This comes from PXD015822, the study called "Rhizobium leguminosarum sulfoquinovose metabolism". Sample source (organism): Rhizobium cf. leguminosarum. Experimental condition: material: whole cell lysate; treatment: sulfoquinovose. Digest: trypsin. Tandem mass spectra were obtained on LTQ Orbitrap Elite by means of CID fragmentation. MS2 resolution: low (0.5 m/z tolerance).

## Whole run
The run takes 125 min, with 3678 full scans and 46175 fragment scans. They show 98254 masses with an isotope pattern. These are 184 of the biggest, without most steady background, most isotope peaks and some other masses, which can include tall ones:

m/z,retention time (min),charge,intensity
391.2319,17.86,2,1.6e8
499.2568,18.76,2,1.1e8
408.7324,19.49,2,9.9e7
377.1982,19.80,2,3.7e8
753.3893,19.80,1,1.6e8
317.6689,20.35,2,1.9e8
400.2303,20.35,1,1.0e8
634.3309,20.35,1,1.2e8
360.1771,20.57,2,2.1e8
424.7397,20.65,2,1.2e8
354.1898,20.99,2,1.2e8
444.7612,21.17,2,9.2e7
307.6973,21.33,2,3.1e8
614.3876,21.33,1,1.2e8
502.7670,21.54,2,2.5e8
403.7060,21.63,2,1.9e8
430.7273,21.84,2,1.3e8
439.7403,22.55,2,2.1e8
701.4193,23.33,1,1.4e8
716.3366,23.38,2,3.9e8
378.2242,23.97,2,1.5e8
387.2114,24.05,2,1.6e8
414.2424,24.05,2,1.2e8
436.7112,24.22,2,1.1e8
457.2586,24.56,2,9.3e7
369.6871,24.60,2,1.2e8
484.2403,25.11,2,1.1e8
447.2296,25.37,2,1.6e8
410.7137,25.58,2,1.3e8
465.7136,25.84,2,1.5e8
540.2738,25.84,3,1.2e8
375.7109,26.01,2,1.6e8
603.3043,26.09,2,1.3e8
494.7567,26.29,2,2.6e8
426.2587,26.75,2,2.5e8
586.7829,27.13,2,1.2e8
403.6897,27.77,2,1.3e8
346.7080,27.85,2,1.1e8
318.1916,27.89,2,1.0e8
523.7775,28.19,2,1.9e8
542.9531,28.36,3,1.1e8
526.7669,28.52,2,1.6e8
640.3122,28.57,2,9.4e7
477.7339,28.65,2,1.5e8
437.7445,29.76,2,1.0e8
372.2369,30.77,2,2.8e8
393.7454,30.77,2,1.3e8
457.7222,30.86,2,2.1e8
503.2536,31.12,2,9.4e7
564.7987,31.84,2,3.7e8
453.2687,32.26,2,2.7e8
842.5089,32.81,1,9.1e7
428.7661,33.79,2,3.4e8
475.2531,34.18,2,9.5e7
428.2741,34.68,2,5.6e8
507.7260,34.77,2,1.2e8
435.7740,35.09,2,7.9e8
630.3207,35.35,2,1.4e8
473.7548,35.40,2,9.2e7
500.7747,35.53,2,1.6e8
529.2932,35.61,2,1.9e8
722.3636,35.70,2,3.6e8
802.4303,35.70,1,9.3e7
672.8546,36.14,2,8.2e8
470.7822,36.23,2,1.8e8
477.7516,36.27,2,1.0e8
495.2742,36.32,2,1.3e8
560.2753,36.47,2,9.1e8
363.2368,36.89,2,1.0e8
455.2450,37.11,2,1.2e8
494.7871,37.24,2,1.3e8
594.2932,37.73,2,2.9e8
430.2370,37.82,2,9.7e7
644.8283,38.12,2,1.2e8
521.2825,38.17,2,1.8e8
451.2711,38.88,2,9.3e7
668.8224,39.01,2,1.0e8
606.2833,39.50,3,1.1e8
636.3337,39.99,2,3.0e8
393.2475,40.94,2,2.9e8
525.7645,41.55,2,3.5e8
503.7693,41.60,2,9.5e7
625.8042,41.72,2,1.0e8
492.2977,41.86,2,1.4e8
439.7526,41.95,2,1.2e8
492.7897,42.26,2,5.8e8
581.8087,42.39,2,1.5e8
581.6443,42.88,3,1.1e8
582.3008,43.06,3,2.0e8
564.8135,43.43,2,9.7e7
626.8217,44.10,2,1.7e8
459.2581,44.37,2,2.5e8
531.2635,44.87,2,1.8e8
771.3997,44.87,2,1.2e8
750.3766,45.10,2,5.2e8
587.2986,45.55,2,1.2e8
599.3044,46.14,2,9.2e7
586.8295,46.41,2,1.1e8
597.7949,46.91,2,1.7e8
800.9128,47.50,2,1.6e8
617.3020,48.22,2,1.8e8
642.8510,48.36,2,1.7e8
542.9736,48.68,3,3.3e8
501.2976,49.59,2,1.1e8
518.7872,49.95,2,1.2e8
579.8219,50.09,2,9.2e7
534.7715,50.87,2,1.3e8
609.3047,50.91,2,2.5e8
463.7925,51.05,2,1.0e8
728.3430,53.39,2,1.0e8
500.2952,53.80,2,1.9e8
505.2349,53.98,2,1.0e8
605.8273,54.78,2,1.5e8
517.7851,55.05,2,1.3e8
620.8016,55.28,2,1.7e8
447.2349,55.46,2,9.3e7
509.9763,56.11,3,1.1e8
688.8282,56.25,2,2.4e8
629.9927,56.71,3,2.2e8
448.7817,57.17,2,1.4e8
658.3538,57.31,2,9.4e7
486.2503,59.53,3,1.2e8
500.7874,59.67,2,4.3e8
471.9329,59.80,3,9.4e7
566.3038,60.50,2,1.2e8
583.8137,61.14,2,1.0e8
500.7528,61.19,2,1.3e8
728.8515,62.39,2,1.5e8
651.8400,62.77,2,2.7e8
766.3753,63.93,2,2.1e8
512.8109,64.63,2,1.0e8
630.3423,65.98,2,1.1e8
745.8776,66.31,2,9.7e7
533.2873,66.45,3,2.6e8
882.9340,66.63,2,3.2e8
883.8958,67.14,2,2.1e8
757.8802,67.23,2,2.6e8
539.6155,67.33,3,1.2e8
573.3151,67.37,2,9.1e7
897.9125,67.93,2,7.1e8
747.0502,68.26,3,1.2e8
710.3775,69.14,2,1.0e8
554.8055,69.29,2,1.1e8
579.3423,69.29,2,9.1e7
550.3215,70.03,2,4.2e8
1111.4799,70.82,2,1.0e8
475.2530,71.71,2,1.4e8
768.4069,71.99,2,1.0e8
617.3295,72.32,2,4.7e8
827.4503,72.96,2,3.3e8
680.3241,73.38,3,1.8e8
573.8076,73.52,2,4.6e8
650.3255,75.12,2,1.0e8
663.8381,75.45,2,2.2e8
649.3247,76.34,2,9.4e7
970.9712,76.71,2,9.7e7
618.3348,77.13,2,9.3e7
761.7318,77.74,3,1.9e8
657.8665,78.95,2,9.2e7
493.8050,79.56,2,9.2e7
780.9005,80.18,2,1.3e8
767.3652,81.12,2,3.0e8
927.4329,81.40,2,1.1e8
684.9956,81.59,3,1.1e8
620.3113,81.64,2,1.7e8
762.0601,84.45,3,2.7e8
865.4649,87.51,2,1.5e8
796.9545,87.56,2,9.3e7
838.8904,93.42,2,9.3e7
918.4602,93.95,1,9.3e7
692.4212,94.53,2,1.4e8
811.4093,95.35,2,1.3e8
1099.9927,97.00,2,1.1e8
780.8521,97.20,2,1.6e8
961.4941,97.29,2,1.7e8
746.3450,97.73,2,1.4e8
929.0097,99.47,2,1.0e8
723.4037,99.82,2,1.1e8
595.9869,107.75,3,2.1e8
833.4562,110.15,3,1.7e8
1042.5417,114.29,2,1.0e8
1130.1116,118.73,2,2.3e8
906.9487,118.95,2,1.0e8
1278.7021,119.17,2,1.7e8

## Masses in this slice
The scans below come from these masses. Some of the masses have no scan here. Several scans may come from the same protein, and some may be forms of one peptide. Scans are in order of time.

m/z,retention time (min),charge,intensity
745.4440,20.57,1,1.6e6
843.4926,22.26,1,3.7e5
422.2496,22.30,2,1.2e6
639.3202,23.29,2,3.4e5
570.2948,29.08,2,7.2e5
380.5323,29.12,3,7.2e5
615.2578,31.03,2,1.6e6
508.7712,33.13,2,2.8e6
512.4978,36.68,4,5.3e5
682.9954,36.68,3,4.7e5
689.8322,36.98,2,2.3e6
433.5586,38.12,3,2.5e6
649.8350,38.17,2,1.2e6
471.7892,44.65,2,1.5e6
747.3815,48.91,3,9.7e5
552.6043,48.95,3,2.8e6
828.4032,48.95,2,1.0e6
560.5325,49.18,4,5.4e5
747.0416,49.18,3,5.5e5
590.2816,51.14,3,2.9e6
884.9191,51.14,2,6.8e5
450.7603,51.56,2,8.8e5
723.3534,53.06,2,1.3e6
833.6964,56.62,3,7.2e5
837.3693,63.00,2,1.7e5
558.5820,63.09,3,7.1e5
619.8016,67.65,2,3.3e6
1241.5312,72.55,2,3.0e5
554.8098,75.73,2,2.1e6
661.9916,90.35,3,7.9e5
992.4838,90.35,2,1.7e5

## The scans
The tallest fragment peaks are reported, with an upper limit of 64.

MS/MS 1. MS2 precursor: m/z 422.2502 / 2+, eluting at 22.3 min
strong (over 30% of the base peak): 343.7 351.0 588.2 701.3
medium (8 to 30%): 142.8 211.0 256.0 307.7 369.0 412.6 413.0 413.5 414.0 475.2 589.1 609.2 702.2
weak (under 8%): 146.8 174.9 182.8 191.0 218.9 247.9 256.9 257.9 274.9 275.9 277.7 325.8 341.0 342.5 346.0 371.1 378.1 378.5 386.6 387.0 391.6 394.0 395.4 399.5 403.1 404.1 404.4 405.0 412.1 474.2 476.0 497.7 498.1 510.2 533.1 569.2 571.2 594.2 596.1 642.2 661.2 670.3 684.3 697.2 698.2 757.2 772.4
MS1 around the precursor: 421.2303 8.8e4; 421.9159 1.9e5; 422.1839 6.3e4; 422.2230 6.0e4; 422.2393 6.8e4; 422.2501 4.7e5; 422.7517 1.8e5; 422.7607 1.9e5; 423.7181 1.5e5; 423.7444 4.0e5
Fragment annotation: 274.9 -> y2 +QK, 346.0 -> y3 +A, 475.2 -> y4 +E, 588.2 -> y5 +I, 701.3 -> y6 +I, 351.0 -> y6²⁺, 772.4 -> y7 +A, 142.8 -> b2 +AA, 256.0 -> b3 +I, 369.0 -> b4 +I, 498.1 -> b5 +E, 569.2 -> b6 +A, 697.2 -> b7 +Q, 571.2 -> y5-NH3, 684.3 -> y6-NH3, 413.0 -> prec-H2O²⁺, 476.0 -> y4 13C, 589.1 -> y5 13C, 698.2 -> b7 13C, 702.2 -> y6 13C
Plausible peptides: {"AAIIEAQK": 0.99}

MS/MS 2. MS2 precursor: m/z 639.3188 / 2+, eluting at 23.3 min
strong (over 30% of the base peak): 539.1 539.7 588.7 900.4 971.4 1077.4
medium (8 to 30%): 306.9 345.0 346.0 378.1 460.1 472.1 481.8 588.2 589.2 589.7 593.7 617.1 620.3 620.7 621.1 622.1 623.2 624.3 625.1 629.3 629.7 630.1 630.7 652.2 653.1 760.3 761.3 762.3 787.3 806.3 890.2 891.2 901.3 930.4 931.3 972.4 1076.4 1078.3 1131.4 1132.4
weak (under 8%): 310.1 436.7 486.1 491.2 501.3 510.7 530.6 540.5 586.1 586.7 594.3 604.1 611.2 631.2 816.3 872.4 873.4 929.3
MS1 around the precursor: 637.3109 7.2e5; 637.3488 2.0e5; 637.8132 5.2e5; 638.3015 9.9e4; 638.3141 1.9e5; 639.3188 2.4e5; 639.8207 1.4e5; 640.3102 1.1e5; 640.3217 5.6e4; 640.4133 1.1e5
Fragment annotation: 306.9 -> y2 +C(+57.02)K, 378.1 -> y3 +A, 491.2 -> y4 +I, 622.1 -> y5 +M, 806.3 -> y7 +PS, 481.8 -> y8²⁺ +R, 1077.4 -> y9 +D, 539.1 -> y9²⁺, 472.1 -> b4, 787.3 -> b7 +PSM, 900.4 -> b8 +I, 971.4 -> b9 +A, 486.1 -> b9²⁺, 1131.4 -> b10 +C(+57.02), 604.1 -> y5-H2O, 872.4 -> a8, 630.1 -> prec-H2O²⁺, 901.3 -> b8 13C, 972.4 -> b9 13C, 1078.3 -> y9 13C, 1132.4 -> b10 13C
Plausible peptides: {"VTDRPSMIAC(+57.02)K": 0.99}

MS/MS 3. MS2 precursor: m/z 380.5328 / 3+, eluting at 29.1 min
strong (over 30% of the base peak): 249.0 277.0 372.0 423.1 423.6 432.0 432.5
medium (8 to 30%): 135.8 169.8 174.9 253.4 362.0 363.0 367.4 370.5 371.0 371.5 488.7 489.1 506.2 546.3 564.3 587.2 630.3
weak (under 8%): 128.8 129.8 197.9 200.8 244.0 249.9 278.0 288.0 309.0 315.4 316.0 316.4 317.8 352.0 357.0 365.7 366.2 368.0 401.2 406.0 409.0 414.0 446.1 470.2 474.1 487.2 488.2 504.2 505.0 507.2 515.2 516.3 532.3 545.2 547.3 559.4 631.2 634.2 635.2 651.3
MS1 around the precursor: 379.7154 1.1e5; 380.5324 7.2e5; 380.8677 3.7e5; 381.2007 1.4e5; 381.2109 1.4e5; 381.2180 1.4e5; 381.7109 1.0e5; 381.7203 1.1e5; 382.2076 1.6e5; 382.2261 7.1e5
Fragment annotation: 174.9 -> y1 +R, 506.2 -> y4 +PPH, 635.2 -> y5 +E, 367.4 -> y6²⁺ +V, 432.0 -> y7²⁺ +E, 488.7 -> y8²⁺ +L, 277.0 -> b2 +YL, 634.2 -> b5 +EVE, 249.0 -> a2, 253.4 -> y4²⁺ or b4²⁺, 135.8 -> imm(Y), 507.2 -> y4 13C
Plausible peptides: {"YLEVEPPHR": 0.95}

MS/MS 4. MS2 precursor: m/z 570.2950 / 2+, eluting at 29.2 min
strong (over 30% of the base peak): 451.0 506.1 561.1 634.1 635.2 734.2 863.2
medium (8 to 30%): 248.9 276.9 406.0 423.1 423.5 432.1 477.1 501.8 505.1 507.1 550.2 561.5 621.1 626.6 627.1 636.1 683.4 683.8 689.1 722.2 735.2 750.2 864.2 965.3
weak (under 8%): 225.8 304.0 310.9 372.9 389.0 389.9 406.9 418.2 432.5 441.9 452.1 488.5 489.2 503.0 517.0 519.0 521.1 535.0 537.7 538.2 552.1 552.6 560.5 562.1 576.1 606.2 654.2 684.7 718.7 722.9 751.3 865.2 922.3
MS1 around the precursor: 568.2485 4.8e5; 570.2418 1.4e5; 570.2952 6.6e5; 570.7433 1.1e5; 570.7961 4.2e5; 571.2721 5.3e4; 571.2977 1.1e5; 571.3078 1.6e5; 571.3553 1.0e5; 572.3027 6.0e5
The same neutral mass as scan 3, at another charge and at about the same time. Recurring here: scan 3's b2, b5, y4, y5 and y7²⁺.
Fragment annotation: 506.1 -> y4, 635.2 -> y5 +E, 734.2 -> y6 +V, 863.2 -> y7 +E, 432.1 -> y7²⁺, 276.9 -> b2 +YL, 406.0 -> b3 +E, 505.1 -> b4 +V, 634.1 -> b5 +E, 965.3 -> b8 +PPH, 423.1 -> y7-H2O²⁺, 248.9 -> a2, 477.1 -> a4, 561.1 -> prec-H2O²⁺, 406.9 -> b3 13C, 507.1 -> y4 13C, 636.1 -> y5 13C, 735.2 -> y6 13C, 864.2 -> y7 13C
Plausible peptides: {"YLEVEPPHR": 0.95}

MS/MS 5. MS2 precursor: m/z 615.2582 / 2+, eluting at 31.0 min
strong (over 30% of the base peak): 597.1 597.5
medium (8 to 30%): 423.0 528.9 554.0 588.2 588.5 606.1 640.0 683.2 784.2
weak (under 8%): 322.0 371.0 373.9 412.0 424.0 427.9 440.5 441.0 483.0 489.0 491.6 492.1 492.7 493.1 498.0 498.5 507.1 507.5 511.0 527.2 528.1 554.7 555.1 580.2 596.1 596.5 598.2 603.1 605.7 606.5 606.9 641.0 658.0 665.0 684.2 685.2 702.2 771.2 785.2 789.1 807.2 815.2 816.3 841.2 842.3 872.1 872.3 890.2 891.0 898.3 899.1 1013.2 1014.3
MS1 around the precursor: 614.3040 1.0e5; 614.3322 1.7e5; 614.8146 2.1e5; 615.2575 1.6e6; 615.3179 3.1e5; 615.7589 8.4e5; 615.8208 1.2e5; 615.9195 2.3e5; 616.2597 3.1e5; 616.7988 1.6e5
Fragment annotation: 322.0 -> y2 +FR, 423.0 -> y3 +T, 554.0 -> y4 +M, 683.2 -> y5 +E, 784.2 -> y6 +T, 841.2 -> y7 +G, 898.3 -> y8 +G, 1013.2 -> y9 +D, 371.0 -> b4-H2O, 427.9 -> b5-H2O, 528.9 -> b6-H2O, 658.0 -> b7-H2O, 789.1 -> b8-H2O, 890.2 -> b9-H2O, 606.1 -> prec-H2O²⁺, 424.0 -> y3 13C, 684.2 -> y5 13C, 785.2 -> y6 13C, 842.3 -> y7 13C, 891.0 -> b9-H2O 13C, 899.1 -> y8 13C
Plausible peptides: {"ESDGGTEMTFR": 0.99}

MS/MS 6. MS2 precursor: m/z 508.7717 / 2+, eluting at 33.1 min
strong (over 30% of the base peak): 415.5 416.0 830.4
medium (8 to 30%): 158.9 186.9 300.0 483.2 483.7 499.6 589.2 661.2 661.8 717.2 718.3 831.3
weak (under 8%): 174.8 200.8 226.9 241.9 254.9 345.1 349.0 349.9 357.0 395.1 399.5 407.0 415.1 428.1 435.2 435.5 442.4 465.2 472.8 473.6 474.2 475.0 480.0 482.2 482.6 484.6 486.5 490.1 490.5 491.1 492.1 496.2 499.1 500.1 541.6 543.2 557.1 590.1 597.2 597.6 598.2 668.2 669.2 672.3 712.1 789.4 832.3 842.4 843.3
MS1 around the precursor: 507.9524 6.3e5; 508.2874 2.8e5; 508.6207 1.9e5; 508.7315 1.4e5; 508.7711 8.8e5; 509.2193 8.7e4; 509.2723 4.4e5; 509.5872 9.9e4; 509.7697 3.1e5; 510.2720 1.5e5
Fragment annotation: 345.1 -> y3 +GIR, 474.2 -> y4 +E, 589.2 -> y5 +D, 717.2 -> y6 +Q, 830.4 -> y7 +L, 415.5 -> y7²⁺, 186.9 -> b2 +SV, 300.0 -> b3 +L, 428.1 -> b4 +Q, 543.2 -> b5 +D, 672.3 -> b6 +E, 842.4 -> b8 +GI, 712.1 -> b7-NH3, 158.9 -> a2, 499.6 -> prec-H2O²⁺, 590.1 -> y5 13C, 718.3 -> y6 13C, 831.3 -> y7 13C, 843.3 -> b8 13C
Plausible peptides: {"SVLQDEGIR": 0.99}

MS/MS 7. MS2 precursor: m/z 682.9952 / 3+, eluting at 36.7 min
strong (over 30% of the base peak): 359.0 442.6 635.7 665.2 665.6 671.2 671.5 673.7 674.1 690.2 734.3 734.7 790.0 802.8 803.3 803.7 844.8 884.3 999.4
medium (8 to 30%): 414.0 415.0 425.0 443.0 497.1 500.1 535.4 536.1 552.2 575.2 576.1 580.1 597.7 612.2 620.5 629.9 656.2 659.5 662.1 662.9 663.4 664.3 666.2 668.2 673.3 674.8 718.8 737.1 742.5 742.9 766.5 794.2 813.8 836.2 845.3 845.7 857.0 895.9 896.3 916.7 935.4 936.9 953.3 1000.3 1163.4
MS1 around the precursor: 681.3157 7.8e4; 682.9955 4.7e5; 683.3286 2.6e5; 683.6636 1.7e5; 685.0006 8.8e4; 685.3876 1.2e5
Fragment annotation: 359.0 -> y3 +AIR, 575.2 -> y5 +TD, 690.2 -> y6 +D, 884.3 -> y8 +GH, 442.6 -> y8²⁺, 999.4 -> y9 +D, 500.1 -> y9²⁺, 734.3 -> y13²⁺, 802.8 -> y14²⁺ +H, 896.3 -> y15²⁺ +W, 597.7 -> y15³⁺, 953.3 -> y16²⁺ +N, 635.7 -> y16³⁺, 659.5 -> y17³⁺ +A, 580.1 -> b5, 935.4 -> b8 +VQQ, 1163.4 -> b10 +ID, 844.8 -> b15²⁺, 936.9 -> b17²⁺ +AI, 673.3 -> y6-NH3, 425.0 -> b4-H2O, 1000.3 -> y9 13C
Plausible peptides: {"AANWHVQQIDGHDTDAIR": 0.99}

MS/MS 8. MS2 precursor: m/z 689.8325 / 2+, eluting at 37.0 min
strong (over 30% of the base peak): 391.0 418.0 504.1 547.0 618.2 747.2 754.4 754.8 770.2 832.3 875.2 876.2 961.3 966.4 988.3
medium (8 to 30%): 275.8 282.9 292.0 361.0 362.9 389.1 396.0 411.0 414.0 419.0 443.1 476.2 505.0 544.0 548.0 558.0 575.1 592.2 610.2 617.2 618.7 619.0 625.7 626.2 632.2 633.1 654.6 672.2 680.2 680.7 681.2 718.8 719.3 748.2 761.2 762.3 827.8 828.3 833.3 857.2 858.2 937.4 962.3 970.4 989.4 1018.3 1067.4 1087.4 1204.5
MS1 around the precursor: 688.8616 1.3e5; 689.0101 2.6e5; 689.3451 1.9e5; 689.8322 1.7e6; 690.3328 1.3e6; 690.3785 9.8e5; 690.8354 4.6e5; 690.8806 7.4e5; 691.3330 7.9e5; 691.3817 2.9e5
Fragment annotation: 361.0 -> y3 +GER, 418.0 -> y4 +G, 547.0 -> y5 +E, 618.2 -> y6 +A, 747.2 -> y7 +E, 875.2 -> y8 +Q, 988.3 -> y9 +L, 1087.4 -> y10 +V, 625.7 -> y11²⁺ +Y, 292.0 -> b3 +GAY, 391.0 -> b4 +V, 504.1 -> b5 +L, 632.2 -> b6 +Q, 761.2 -> b7 +E, 832.3 -> b8 +A, 961.3 -> b9 +E, 1018.3 -> b10 +G, 1204.5 -> b12 +GE, 857.2 -> y8-H2O, 858.2 -> y8-NH3, 476.2 -> a5, 680.7 -> prec-H2O²⁺, 419.0 -> y4 13C, 505.0 -> b5 13C, 548.0 -> y5 13C, 633.1 -> b6 13C, 748.2 -> y7 13C, 762.3 -> b7 13C, 833.3 -> b8 13C, 876.2 -> y8 13C, 962.3 -> b9 13C, 989.4 -> y9 13C
Plausible peptides: {"GAYVLQEAEGGER": 0.99}

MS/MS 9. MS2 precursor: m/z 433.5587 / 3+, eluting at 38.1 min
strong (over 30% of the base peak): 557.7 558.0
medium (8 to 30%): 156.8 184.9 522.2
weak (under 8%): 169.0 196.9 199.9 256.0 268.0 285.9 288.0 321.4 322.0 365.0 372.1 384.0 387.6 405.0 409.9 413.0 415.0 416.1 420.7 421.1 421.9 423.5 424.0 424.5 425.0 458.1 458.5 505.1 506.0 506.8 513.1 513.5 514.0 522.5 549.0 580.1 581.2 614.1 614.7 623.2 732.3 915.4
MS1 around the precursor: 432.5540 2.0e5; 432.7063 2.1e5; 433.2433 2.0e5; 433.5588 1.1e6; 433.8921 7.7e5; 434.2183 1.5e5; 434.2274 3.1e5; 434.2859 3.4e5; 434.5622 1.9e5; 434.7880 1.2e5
Fragment annotation: 458.1 -> y8²⁺, 522.2 -> y9²⁺ +Q, 557.7 -> y10²⁺ +A, 184.9 -> b2 +AL, 156.8 -> a2
Plausible peptides: {"ALAQWSGPHGFK": 0.99}

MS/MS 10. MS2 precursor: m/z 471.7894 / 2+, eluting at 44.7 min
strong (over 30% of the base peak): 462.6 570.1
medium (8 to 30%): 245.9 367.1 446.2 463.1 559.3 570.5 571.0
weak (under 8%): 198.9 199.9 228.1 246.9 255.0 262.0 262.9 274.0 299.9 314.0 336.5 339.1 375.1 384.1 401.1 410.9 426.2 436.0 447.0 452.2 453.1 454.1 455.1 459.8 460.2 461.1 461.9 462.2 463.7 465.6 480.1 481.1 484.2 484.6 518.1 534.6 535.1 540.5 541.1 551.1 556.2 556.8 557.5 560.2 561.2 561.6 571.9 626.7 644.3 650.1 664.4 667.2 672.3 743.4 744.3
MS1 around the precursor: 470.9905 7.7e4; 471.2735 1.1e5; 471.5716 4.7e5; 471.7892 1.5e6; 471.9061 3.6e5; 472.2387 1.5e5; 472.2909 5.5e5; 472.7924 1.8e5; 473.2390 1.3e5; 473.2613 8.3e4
Fragment annotation: 262.0 -> y2 +SR, 375.1 -> y3 +L, 446.2 -> y4 +A, 559.3 -> y5 +I, 743.4 -> y7 +AL, 367.1 -> b4-NH3, 480.1 -> b5-NH3, 551.1 -> b6-NH3, 664.4 -> b7-NH3, 462.6 -> prec-H2O²⁺, 447.0 -> y4 13C, 481.1 -> b5-NH3 13C, 560.2 -> y5 13C, 744.3 -> y7 13C
Plausible peptides: {"QAALIALSR": 0.99}

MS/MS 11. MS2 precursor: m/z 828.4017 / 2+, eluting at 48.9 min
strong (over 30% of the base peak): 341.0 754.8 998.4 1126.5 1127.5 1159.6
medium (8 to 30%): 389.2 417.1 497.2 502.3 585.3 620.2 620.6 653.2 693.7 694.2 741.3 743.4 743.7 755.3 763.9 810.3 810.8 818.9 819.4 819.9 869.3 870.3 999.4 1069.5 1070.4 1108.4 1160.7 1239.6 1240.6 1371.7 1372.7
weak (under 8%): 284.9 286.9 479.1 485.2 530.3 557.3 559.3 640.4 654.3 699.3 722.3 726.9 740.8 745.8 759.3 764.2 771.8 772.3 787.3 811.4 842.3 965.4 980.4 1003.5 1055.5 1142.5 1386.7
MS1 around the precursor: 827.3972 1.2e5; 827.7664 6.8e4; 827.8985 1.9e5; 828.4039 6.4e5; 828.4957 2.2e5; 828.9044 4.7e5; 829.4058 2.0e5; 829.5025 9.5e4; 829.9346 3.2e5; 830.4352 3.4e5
Fragment annotation: 497.2 -> y4, 653.2 -> y5 +R, 869.3 -> y7 +SE, 998.4 -> y8 +E, 1069.5 -> y9 +A, 1126.5 -> y10 +G, 1386.7 -> y12 +FL, 693.7 -> y12²⁺, 743.7 -> y13²⁺ +V, 771.8 -> y14²⁺ +G, 417.1 -> b4, 530.3 -> b5 +L, 787.3 -> b8 +GAE, 1003.5 -> b10 +SE, 1159.6 -> b11 +R, 1371.7 -> b13 +PD, 754.8 -> b14²⁺ +H, 479.1 -> y4-H2O, 980.4 -> y8-H2O, 1108.4 -> y10-H2O, 640.4 -> b7-H2O, 1142.5 -> b11-NH3, 389.2 -> a4, 502.3 -> a5, 559.3 -> a6, 1239.6 -> y11 or b12-NH3, 819.4 -> prec-H2O²⁺, 654.3 -> y5 13C, 870.3 -> y7 13C, 999.4 -> y8 13C, 1070.4 -> y9 13C, 1127.5 -> y10 13C, 1160.7 -> b11 13C, 1372.7 -> b13 13C
Plausible peptides: {"LGVFLGAESERPDHE": 0.99}

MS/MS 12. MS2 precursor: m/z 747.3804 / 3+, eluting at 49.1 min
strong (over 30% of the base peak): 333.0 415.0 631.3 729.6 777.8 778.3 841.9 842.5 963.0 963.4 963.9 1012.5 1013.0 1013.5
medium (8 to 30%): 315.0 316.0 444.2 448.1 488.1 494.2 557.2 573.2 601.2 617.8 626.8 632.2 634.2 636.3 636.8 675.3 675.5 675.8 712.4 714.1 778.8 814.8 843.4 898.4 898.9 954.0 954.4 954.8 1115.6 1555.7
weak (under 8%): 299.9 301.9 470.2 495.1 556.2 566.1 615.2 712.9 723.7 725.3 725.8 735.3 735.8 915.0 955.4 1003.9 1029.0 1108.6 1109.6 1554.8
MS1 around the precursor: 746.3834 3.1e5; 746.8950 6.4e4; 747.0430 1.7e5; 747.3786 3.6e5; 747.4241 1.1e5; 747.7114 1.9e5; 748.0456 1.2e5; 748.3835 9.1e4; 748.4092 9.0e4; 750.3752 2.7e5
Fragment annotation: 494.2 -> y4, 631.3 -> y5 +H, 1108.6 -> y10, 636.3 -> y11²⁺ +Y, 729.6 -> y13²⁺ +GE, 1554.8 -> y14 +P, 777.8 -> y14²⁺, 841.9 -> y15²⁺ +K, 898.9 -> y16²⁺ +I, 963.4 -> y17²⁺ +E, 1012.5 -> y18²⁺ +V, 675.5 -> y18³⁺, 315.0 -> b3 +SQV, 444.2 -> b4 +E, 557.2 -> b5 +I, 566.1 -> b10²⁺, 954.0 -> y17-H2O²⁺, 954.8 -> b17²⁺ or y17-NH3²⁺, 495.1 -> y4 13C
Plausible peptides: {"SQVEIKPGEYGGSYLHYGVR isolated at M+1": 0.90}

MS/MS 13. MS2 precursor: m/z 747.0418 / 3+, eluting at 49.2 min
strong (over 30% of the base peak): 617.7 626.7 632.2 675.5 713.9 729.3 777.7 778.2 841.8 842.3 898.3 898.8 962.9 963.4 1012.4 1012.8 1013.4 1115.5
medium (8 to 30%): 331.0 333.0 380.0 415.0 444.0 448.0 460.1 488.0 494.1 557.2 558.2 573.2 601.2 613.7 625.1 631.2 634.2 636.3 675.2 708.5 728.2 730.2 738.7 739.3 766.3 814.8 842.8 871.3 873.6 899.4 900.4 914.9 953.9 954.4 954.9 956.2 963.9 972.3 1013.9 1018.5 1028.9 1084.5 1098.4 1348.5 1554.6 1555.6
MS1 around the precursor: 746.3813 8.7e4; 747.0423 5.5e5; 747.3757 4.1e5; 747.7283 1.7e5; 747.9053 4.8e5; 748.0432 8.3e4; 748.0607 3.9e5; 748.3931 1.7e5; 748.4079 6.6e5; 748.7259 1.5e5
Fragment annotation: 331.0 -> y3 +GVR, 494.1 -> y4 +Y, 631.2 -> y5 +H, 636.3 -> y11²⁺, 729.3 -> y13²⁺ +GE, 1554.6 -> y14 +P, 777.7 -> y14²⁺, 841.8 -> y15²⁺ +K, 898.3 -> y16²⁺ +I, 962.9 -> y17²⁺ +E, 1012.8 -> y18²⁺ +V, 675.5 -> y18³⁺, 444.0 -> b4, 557.2 -> b5 +I, 873.6 -> b16²⁺, 1555.6 -> y14 13C
Plausible peptides: {"SQVEIKPGEYGGSYLHYGVR": 0.99}

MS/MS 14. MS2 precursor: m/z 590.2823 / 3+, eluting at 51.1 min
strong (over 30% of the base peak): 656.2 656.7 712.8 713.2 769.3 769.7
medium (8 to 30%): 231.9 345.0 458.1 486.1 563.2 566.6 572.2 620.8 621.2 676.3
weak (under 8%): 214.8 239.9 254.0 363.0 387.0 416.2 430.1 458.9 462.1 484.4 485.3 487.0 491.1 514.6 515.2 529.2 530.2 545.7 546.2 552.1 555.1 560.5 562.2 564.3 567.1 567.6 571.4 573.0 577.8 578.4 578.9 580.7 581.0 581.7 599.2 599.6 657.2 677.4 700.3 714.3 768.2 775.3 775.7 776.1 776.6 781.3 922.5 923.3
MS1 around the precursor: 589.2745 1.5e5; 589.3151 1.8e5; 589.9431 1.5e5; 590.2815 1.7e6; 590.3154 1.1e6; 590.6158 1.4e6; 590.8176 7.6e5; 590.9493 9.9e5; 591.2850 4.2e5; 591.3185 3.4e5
Fragment annotation: 713.2 -> y6, 486.1 -> y8²⁺ +EE, 514.6 -> y9²⁺ +G, 572.2 -> y10²⁺ +D, 620.8 -> y11²⁺ +P, 656.2 -> y12²⁺ +A, 712.8 -> y13²⁺ +I, 769.3 -> y14²⁺ +L, 566.6 -> y15³⁺ +C(+57.02), 231.9 -> b2 +AC(+57.02), 345.0 -> b3 +L, 458.1 -> b4 +I, 529.2 -> b5 +A, 563.2 -> y10-H2O²⁺, 458.9 -> b4 13C, 530.2 -> b5 13C, 714.3 -> y6 13C
Plausible peptides: {"AC(+57.02)LIAPDGEEHWVSGK": 0.99}

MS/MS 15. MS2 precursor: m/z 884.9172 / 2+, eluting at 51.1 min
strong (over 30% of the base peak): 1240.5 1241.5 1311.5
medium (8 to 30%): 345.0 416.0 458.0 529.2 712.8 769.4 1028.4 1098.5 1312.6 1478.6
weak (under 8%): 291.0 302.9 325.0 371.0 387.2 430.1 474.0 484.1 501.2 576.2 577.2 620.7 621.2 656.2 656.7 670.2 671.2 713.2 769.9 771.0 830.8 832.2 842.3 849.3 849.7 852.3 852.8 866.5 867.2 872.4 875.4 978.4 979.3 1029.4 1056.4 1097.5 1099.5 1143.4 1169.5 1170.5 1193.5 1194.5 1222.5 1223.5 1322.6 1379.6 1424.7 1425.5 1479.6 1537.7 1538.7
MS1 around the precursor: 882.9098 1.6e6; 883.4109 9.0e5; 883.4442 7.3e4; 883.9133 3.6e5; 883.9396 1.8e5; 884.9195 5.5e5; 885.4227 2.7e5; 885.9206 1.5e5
Same neutral mass as scan 14, at another charge and at about the same time. Shared peaks include scan 14's b3, b4, b5, y11²⁺, y12²⁺, y13²⁺ and y14²⁺.
Fragment annotation: 291.0 -> y3 +SGK, 576.2 -> y5 +WV, 842.3 -> y7 +EH, 1028.4 -> y9 +GE, 1143.4 -> y10 +D, 1240.5 -> y11 +P, 620.7 -> y11²⁺, 1311.5 -> y12 +A, 656.2 -> y12²⁺, 1424.7 -> y13 +I, 712.8 -> y13²⁺, 769.4 -> y14²⁺ +L, 849.3 -> y15²⁺ +C(+57.02), 345.0 -> b3 +AC(+57.02)L, 458.0 -> b4 +I, 529.2 -> b5 +A, 1056.4 -> b10, 1193.5 -> b11 +H, 1379.6 -> b12 +W, 1478.6 -> b13 +V, 1222.5 -> y11-H2O, 430.1 -> a4, 501.2 -> a5, 1029.4 -> y9 13C, 1194.5 -> b11 13C, 1241.5 -> y11 13C, 1312.6 -> y12 13C, 1425.5 -> y13 13C, 1479.6 -> b13 13C
Plausible peptides: {"AC(+57.02)LIAPDGEEHWVSGK": 0.99}

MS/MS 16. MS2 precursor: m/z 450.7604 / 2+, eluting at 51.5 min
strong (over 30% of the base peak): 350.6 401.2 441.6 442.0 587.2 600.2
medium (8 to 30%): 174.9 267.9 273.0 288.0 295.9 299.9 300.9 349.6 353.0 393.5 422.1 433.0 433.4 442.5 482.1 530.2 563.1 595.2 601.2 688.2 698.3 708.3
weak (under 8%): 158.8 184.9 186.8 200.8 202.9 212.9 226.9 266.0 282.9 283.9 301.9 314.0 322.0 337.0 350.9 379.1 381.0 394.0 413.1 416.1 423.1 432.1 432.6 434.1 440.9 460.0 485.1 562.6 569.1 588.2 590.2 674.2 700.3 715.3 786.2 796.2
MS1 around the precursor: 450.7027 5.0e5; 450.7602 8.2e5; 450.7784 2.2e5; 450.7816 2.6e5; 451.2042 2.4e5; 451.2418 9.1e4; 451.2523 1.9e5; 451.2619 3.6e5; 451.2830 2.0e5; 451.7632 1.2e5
Fragment annotation: 174.9 -> y1 +R, 288.0 -> y2 +L, 401.2 -> y3 +L, 530.2 -> y4 +E, 587.2 -> y5 +G, 700.3 -> y6 +I, 350.6 -> y6²⁺, 200.8 -> b2 +EA, 314.0 -> b3 +I, 569.1 -> y5-H2O, 295.9 -> b3-H2O, 353.0 -> b4-H2O, 482.1 -> b5-H2O, 595.2 -> b6-H2O, 708.3 -> b7-H2O, 698.3 -> a7, 441.6 -> prec-H2O²⁺, 588.2 -> y5 13C
Plausible peptides: {"EAIGELLR": 0.85}

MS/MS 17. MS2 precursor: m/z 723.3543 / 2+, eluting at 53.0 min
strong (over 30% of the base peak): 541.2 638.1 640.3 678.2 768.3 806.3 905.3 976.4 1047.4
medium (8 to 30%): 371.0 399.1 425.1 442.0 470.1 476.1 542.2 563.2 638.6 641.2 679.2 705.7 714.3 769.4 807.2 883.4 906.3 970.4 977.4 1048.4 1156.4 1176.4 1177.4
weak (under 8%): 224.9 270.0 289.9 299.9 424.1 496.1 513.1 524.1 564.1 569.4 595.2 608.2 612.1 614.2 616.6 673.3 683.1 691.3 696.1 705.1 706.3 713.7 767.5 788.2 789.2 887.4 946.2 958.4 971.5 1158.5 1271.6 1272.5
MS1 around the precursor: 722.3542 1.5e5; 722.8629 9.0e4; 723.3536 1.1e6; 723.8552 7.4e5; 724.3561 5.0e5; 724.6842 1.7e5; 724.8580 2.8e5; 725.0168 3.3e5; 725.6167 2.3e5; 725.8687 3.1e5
Fragment annotation: 289.9 -> y2 +DR, 476.1 -> y3 +W, 563.2 -> y4 +S, 678.2 -> y5 +D, 806.3 -> y6 +Q, 905.3 -> y7 +V, 976.4 -> y8 +A, 1047.4 -> y9 +A, 1176.4 -> y10 +E, 638.1 -> y11²⁺ +V, 270.0 -> b3 +VAV, 399.1 -> b4 +E, 470.1 -> b5 +A, 541.2 -> b6 +A, 640.3 -> b7 +V, 768.3 -> b8 +Q, 883.4 -> b9 +D, 970.4 -> b10 +S, 1156.4 -> b11 +W, 1271.6 -> b12 +D, 788.2 -> y6-H2O, 887.4 -> y7-H2O, 958.4 -> y8-H2O, 1158.5 -> y10-H2O, 513.1 -> a6, 714.3 -> prec-H2O²⁺, 542.2 -> b6 13C, 564.1 -> y4 13C, 641.2 -> b7 13C, 679.2 -> y5 13C, 769.4 -> b8 13C, 807.2 -> y6 13C, 906.3 -> y7 13C, 971.5 -> b10 13C, 977.4 -> y8 13C, 1048.4 -> y9 13C, 1177.4 -> y10 13C
Plausible peptides: {"VAVEAAVQDSWDR": 0.99}

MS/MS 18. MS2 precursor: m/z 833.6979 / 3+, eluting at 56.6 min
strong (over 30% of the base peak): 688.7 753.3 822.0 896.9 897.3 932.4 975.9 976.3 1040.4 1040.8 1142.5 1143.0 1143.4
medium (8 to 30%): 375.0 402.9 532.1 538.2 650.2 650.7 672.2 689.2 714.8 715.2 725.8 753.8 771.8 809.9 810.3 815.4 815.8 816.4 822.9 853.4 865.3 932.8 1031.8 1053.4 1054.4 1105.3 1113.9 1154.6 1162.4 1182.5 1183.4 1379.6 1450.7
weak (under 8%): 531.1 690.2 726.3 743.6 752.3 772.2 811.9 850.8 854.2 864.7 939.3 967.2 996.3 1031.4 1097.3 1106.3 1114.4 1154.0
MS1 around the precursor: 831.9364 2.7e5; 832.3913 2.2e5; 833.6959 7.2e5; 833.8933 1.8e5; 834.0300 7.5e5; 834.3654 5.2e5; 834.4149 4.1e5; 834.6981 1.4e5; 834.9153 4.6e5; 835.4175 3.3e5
Fragment annotation: 538.2 -> y4, 939.3 -> y7 +WSQ, 996.3 -> y8 +G, 1053.4 -> y9 +G, 1182.5 -> y10 +E, 688.7 -> y12²⁺ +GH, 753.8 -> y13²⁺ +E, 809.9 -> y14²⁺ +L, 897.3 -> y16²⁺ +SS, 932.4 -> y17²⁺ +A, 975.9 -> y18²⁺ +S, 1040.4 -> y19²⁺ +E, 1113.9 -> y20²⁺ +F, 1142.5 -> y21²⁺ +G, 752.3 -> b15²⁺, 1031.4 -> y19-H2O²⁺, 531.1 -> b5-H2O, 532.1 -> b5-NH3, 650.2 -> b13-H2O²⁺, 714.8 -> b14-H2O²⁺, 771.8 -> b16-H2O²⁺, 1154.0 -> b22-H2O²⁺, 853.4 -> y15²⁺ or a9, 1054.4 -> y9 13C
Plausible peptides: {"QSGFESASSLEGHEGGWSQSFER": 0.99}

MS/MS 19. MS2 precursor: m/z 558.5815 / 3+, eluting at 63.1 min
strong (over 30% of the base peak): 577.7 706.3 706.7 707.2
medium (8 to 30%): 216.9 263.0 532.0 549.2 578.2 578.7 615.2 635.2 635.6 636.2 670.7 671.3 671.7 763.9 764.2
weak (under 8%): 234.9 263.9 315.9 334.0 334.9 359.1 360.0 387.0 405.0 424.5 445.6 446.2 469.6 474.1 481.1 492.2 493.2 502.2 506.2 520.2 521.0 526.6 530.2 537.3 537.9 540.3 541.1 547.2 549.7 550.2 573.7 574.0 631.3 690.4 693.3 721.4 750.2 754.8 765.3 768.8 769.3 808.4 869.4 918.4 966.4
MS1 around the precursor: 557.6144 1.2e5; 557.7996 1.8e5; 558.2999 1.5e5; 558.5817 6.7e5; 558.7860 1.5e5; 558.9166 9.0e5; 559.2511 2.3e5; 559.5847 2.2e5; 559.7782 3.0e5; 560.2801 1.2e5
Fragment annotation: 446.2 -> y3 +RDR, 577.7 -> y8²⁺, 635.2 -> y9²⁺ +D, 670.7 -> y10²⁺ +A, 706.3 -> y11²⁺ +A, 764.2 -> y12²⁺ +D, 263.0 -> b2 +FD, 334.0 -> b3 +A, 405.0 -> b4 +A, 520.2 -> b5 +D, 966.4 -> b8 +PYW, 615.2 -> b10²⁺ +FD, 690.4 -> y5-H2O, 502.2 -> b5-H2O
Plausible peptides: {"FDAADPYWFDRDR": 0.99}

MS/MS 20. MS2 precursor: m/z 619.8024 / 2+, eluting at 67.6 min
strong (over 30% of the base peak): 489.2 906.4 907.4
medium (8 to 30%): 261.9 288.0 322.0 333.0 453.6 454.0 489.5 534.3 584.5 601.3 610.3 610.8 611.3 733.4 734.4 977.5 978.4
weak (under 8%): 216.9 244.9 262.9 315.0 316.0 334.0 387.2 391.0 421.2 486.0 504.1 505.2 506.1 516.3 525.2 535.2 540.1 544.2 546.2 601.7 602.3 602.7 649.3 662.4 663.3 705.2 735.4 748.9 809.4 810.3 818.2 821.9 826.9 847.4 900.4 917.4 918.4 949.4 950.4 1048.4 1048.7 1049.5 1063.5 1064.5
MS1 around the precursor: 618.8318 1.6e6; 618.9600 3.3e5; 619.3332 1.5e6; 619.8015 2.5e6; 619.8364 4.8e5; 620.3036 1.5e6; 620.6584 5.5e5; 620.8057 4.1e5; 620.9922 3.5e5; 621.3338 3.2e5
Fragment annotation: 322.0 -> y2 +FR, 421.2 -> y3 +V, 534.3 -> y4 +L, 649.3 -> y5 +D, 809.4 -> y6 +C(+57.02), 906.4 -> y7 +P, 453.6 -> y7²⁺, 977.5 -> y8 +A, 489.2 -> y8²⁺, 261.9 -> b2 +FN, 333.0 -> b3 +A, 705.2 -> b6 +PC(+57.02)D, 818.2 -> b7 +L, 917.4 -> b8 +V, 1064.5 -> b9 +F, 516.3 -> y4-H2O, 244.9 -> b2-NH3, 315.0 -> b3-H2O, 900.4 -> b8-NH3, 610.8 -> prec-H2O²⁺, 810.3 -> y6 13C, 907.4 -> y7 13C, 918.4 -> b8 13C, 978.4 -> y8 13C
Plausible peptides: {"FNAPC(+57.02)DLVFR": 0.99}

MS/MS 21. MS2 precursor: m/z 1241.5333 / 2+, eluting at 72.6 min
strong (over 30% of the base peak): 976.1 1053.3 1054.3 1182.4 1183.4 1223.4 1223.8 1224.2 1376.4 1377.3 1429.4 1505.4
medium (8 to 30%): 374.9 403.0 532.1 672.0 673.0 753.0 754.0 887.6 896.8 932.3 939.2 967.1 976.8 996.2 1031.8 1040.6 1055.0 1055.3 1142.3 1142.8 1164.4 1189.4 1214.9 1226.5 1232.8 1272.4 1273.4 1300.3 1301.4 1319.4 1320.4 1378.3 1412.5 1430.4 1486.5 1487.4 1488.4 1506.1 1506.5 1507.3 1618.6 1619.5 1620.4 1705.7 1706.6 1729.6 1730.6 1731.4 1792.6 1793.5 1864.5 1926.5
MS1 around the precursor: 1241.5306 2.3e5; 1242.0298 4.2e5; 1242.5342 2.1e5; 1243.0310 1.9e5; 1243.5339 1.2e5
Compared with scan 18, the neutral mass is about 17.02 Da lighter. The peaks in common include scan 18's y7, y8, y9, y10, y16²⁺, y17²⁺, y18²⁺ and y21²⁺.
Fragment annotation: 939.2 -> y7, 996.2 -> y8 +G, 1053.3 -> y9 +G, 1182.4 -> y10 +E, 1319.4 -> y11 +H, 1376.4 -> y12 +G, 1505.4 -> y13 +E, 1618.6 -> y14 +L, 1705.7 -> y15 +S, 1792.6 -> y16 +S, 896.8 -> y16²⁺, 932.3 -> y17²⁺ +A, 976.1 -> y18²⁺ +S, 1142.3 -> y21²⁺ +GFE, 403.0 -> b4, 532.1 -> b5 +E, 1300.3 -> b13, 1429.4 -> b14 +E, 1486.5 -> b15 +G, 1729.6 -> b17 +GW, 1301.4 -> y11-H2O, 672.0 -> b7-H2O, 1412.5 -> b14-NH3, 1272.4 -> a13, 753.0 -> y6 or y13²⁺, 1054.3 -> y9 13C, 1183.4 -> y10 13C, 1377.3 -> y12 13C, 1430.4 -> b14 13C, 1619.5 -> y14 13C, 1706.6 -> y15 13C, 1793.5 -> y16 13C
Plausible peptides: {"(-17.03)-QSGFESASSLEGHEGGWSQSFER": 0.99}

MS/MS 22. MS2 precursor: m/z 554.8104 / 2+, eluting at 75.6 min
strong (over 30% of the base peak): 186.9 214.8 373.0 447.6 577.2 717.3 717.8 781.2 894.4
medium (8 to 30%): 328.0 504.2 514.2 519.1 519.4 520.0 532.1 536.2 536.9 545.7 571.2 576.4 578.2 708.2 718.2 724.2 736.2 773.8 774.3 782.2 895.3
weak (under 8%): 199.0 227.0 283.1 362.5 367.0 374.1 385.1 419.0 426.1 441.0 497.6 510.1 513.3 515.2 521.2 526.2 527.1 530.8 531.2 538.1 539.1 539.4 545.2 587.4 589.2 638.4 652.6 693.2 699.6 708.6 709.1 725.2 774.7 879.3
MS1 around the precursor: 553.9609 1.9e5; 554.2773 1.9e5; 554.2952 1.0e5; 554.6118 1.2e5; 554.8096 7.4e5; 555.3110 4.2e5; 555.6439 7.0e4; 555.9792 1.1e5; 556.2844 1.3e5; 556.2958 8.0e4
Fragment annotation: 373.0 -> y3 +PTR, 520.0 -> y4 +F, 577.2 -> y5 +G, 724.2 -> y6 +F, 362.5 -> y6²⁺, 781.2 -> y7 +G, 894.4 -> y8 +I, 447.6 -> y8²⁺, 214.8 -> b2 +TI, 328.0 -> b3 +I, 385.1 -> b4 +G, 532.1 -> b5 +F, 589.2 -> b6 +G, 736.2 -> b7 +F, 367.0 -> b4-H2O, 514.2 -> b5-H2O, 571.2 -> b6-H2O, 186.9 -> a2, 708.2 -> a7, 545.7 -> prec-H2O²⁺, 374.1 -> y3 13C, 515.2 -> b5-H2O 13C, 521.2 -> y4 13C, 578.2 -> y5 13C, 725.2 -> y6 13C, 782.2 -> y7 13C, 895.3 -> y8 13C
Plausible peptides: {"TIIGFGFPTR": 0.99}

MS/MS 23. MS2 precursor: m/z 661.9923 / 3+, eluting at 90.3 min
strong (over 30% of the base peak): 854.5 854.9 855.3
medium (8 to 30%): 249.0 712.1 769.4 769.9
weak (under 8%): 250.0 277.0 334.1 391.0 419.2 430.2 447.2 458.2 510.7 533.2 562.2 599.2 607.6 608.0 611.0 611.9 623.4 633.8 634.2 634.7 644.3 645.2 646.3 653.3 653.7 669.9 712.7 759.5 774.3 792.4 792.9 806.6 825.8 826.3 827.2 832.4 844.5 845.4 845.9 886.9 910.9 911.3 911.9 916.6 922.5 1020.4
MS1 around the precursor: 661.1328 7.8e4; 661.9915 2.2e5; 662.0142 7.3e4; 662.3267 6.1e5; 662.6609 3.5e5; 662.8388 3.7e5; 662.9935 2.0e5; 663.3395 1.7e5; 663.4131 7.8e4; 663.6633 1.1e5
Fragment annotation: 419.2 -> y5, 1020.4 -> y10, 633.8 -> y12²⁺ +FV, 712.1 -> y14²⁺ +GV, 769.4 -> y15²⁺ +D, 825.8 -> y16²⁺ +L, 854.5 -> y17²⁺ +G, 277.0 -> b2 +YL, 334.1 -> b3 +G, 845.4 -> y17-H2O²⁺, 249.0 -> a2
Plausible peptides: {"YLGLDGVFVGMHEFGASGK": 0.99}

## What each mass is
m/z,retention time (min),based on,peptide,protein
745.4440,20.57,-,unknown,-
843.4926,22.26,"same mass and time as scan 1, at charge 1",AAIIEAQK,tkt
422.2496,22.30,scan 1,AAIIEAQK,tkt
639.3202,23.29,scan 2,VTDRPSMIAC(+57.02)K,tkt
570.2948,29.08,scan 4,YLEVEPPHR,SRPBCC domain-containing protein (A0A7Y2QZZ0)
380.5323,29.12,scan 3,YLEVEPPHR,SRPBCC domain-containing protein (A0A7Y2QZZ0)
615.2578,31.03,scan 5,ESDGGTEMTFR,SRPBCC domain-containing protein (A0A7Y2QZZ0)
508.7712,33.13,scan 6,SVLQDEGIR,tkt
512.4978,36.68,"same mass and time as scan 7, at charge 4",AANWHVQQIDGHDTDAIR,tkt
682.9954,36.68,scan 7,AANWHVQQIDGHDTDAIR,tkt
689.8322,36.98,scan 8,GAYVLQEAEGGER,tkt
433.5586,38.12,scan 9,ALAQWSGPHGFK,SRPBCC domain-containing protein (A0A7Y2QZZ0)
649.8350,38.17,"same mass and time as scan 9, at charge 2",ALAQWSGPHGFK,SRPBCC domain-containing protein (A0A7Y2QZZ0)
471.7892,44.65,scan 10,QAALIALSR,tkt
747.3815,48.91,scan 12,SQVEIKPGEYGGSYLHYGVR isolated at M+1,a variant or close relative of tkt
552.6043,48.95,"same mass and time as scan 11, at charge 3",LGVFLGAESERPDHE,SRPBCC domain-containing protein (A0A7Y2QZZ0)
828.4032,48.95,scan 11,LGVFLGAESERPDHE,SRPBCC domain-containing protein (A0A7Y2QZZ0)
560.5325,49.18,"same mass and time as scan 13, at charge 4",SQVEIKPGEYGGSYLHYGVR,a variant or close relative of tkt
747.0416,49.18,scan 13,SQVEIKPGEYGGSYLHYGVR,a variant or close relative of tkt
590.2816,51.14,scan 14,AC(+57.02)LIAPDGEEHWVSGK,SRPBCC domain-containing protein (A0A7Y2QZZ0)
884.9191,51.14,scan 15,AC(+57.02)LIAPDGEEHWVSGK,SRPBCC domain-containing protein (A0A7Y2QZZ0)
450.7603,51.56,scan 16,EAIGELLR,-
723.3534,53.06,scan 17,VAVEAAVQDSWDR,a variant or close relative of tkt
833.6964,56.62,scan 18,QSGFESASSLEGHEGGWSQSFER,SRPBCC domain-containing protein (A0A7Y2QZZ0)
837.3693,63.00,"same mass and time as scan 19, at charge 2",FDAADPYWFDRDR,tkt
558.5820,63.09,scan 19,FDAADPYWFDRDR,tkt
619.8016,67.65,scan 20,FNAPC(+57.02)DLVFR,SRPBCC domain-containing protein (A0A7Y2QZZ0)
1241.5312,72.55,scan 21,(-17.03)-QSGFESASSLEGHEGGWSQSFER,SRPBCC domain-containing protein (A0A7Y2QZZ0)
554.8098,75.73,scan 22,TIIGFGFPTR,tkt
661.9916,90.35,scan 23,YLGLDGVFVGMHEFGASGK,tkt
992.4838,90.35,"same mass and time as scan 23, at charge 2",YLGLDGVFVGMHEFGASGK,tkt

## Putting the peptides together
- Scans 1, 2, 6, 7, 8, 10, 12, 13, 17, 19, 22 and 23: 11 peptides of Transketolase (tkt, A0A8G2MPU8, Rhizobium leguminosarum) or of its close relatives.
- Scans 3, 4, 5, 9, 11, 14, 15, 18, 20 and 21: 7 peptides of SRPBCC domain-containing protein (HLI17_00260, A0A7Y2QZZ0, Rhizobium laguerreae). These scans cover residues 20-29, 36-47, 63-87 and 113-161 of its 161 residues.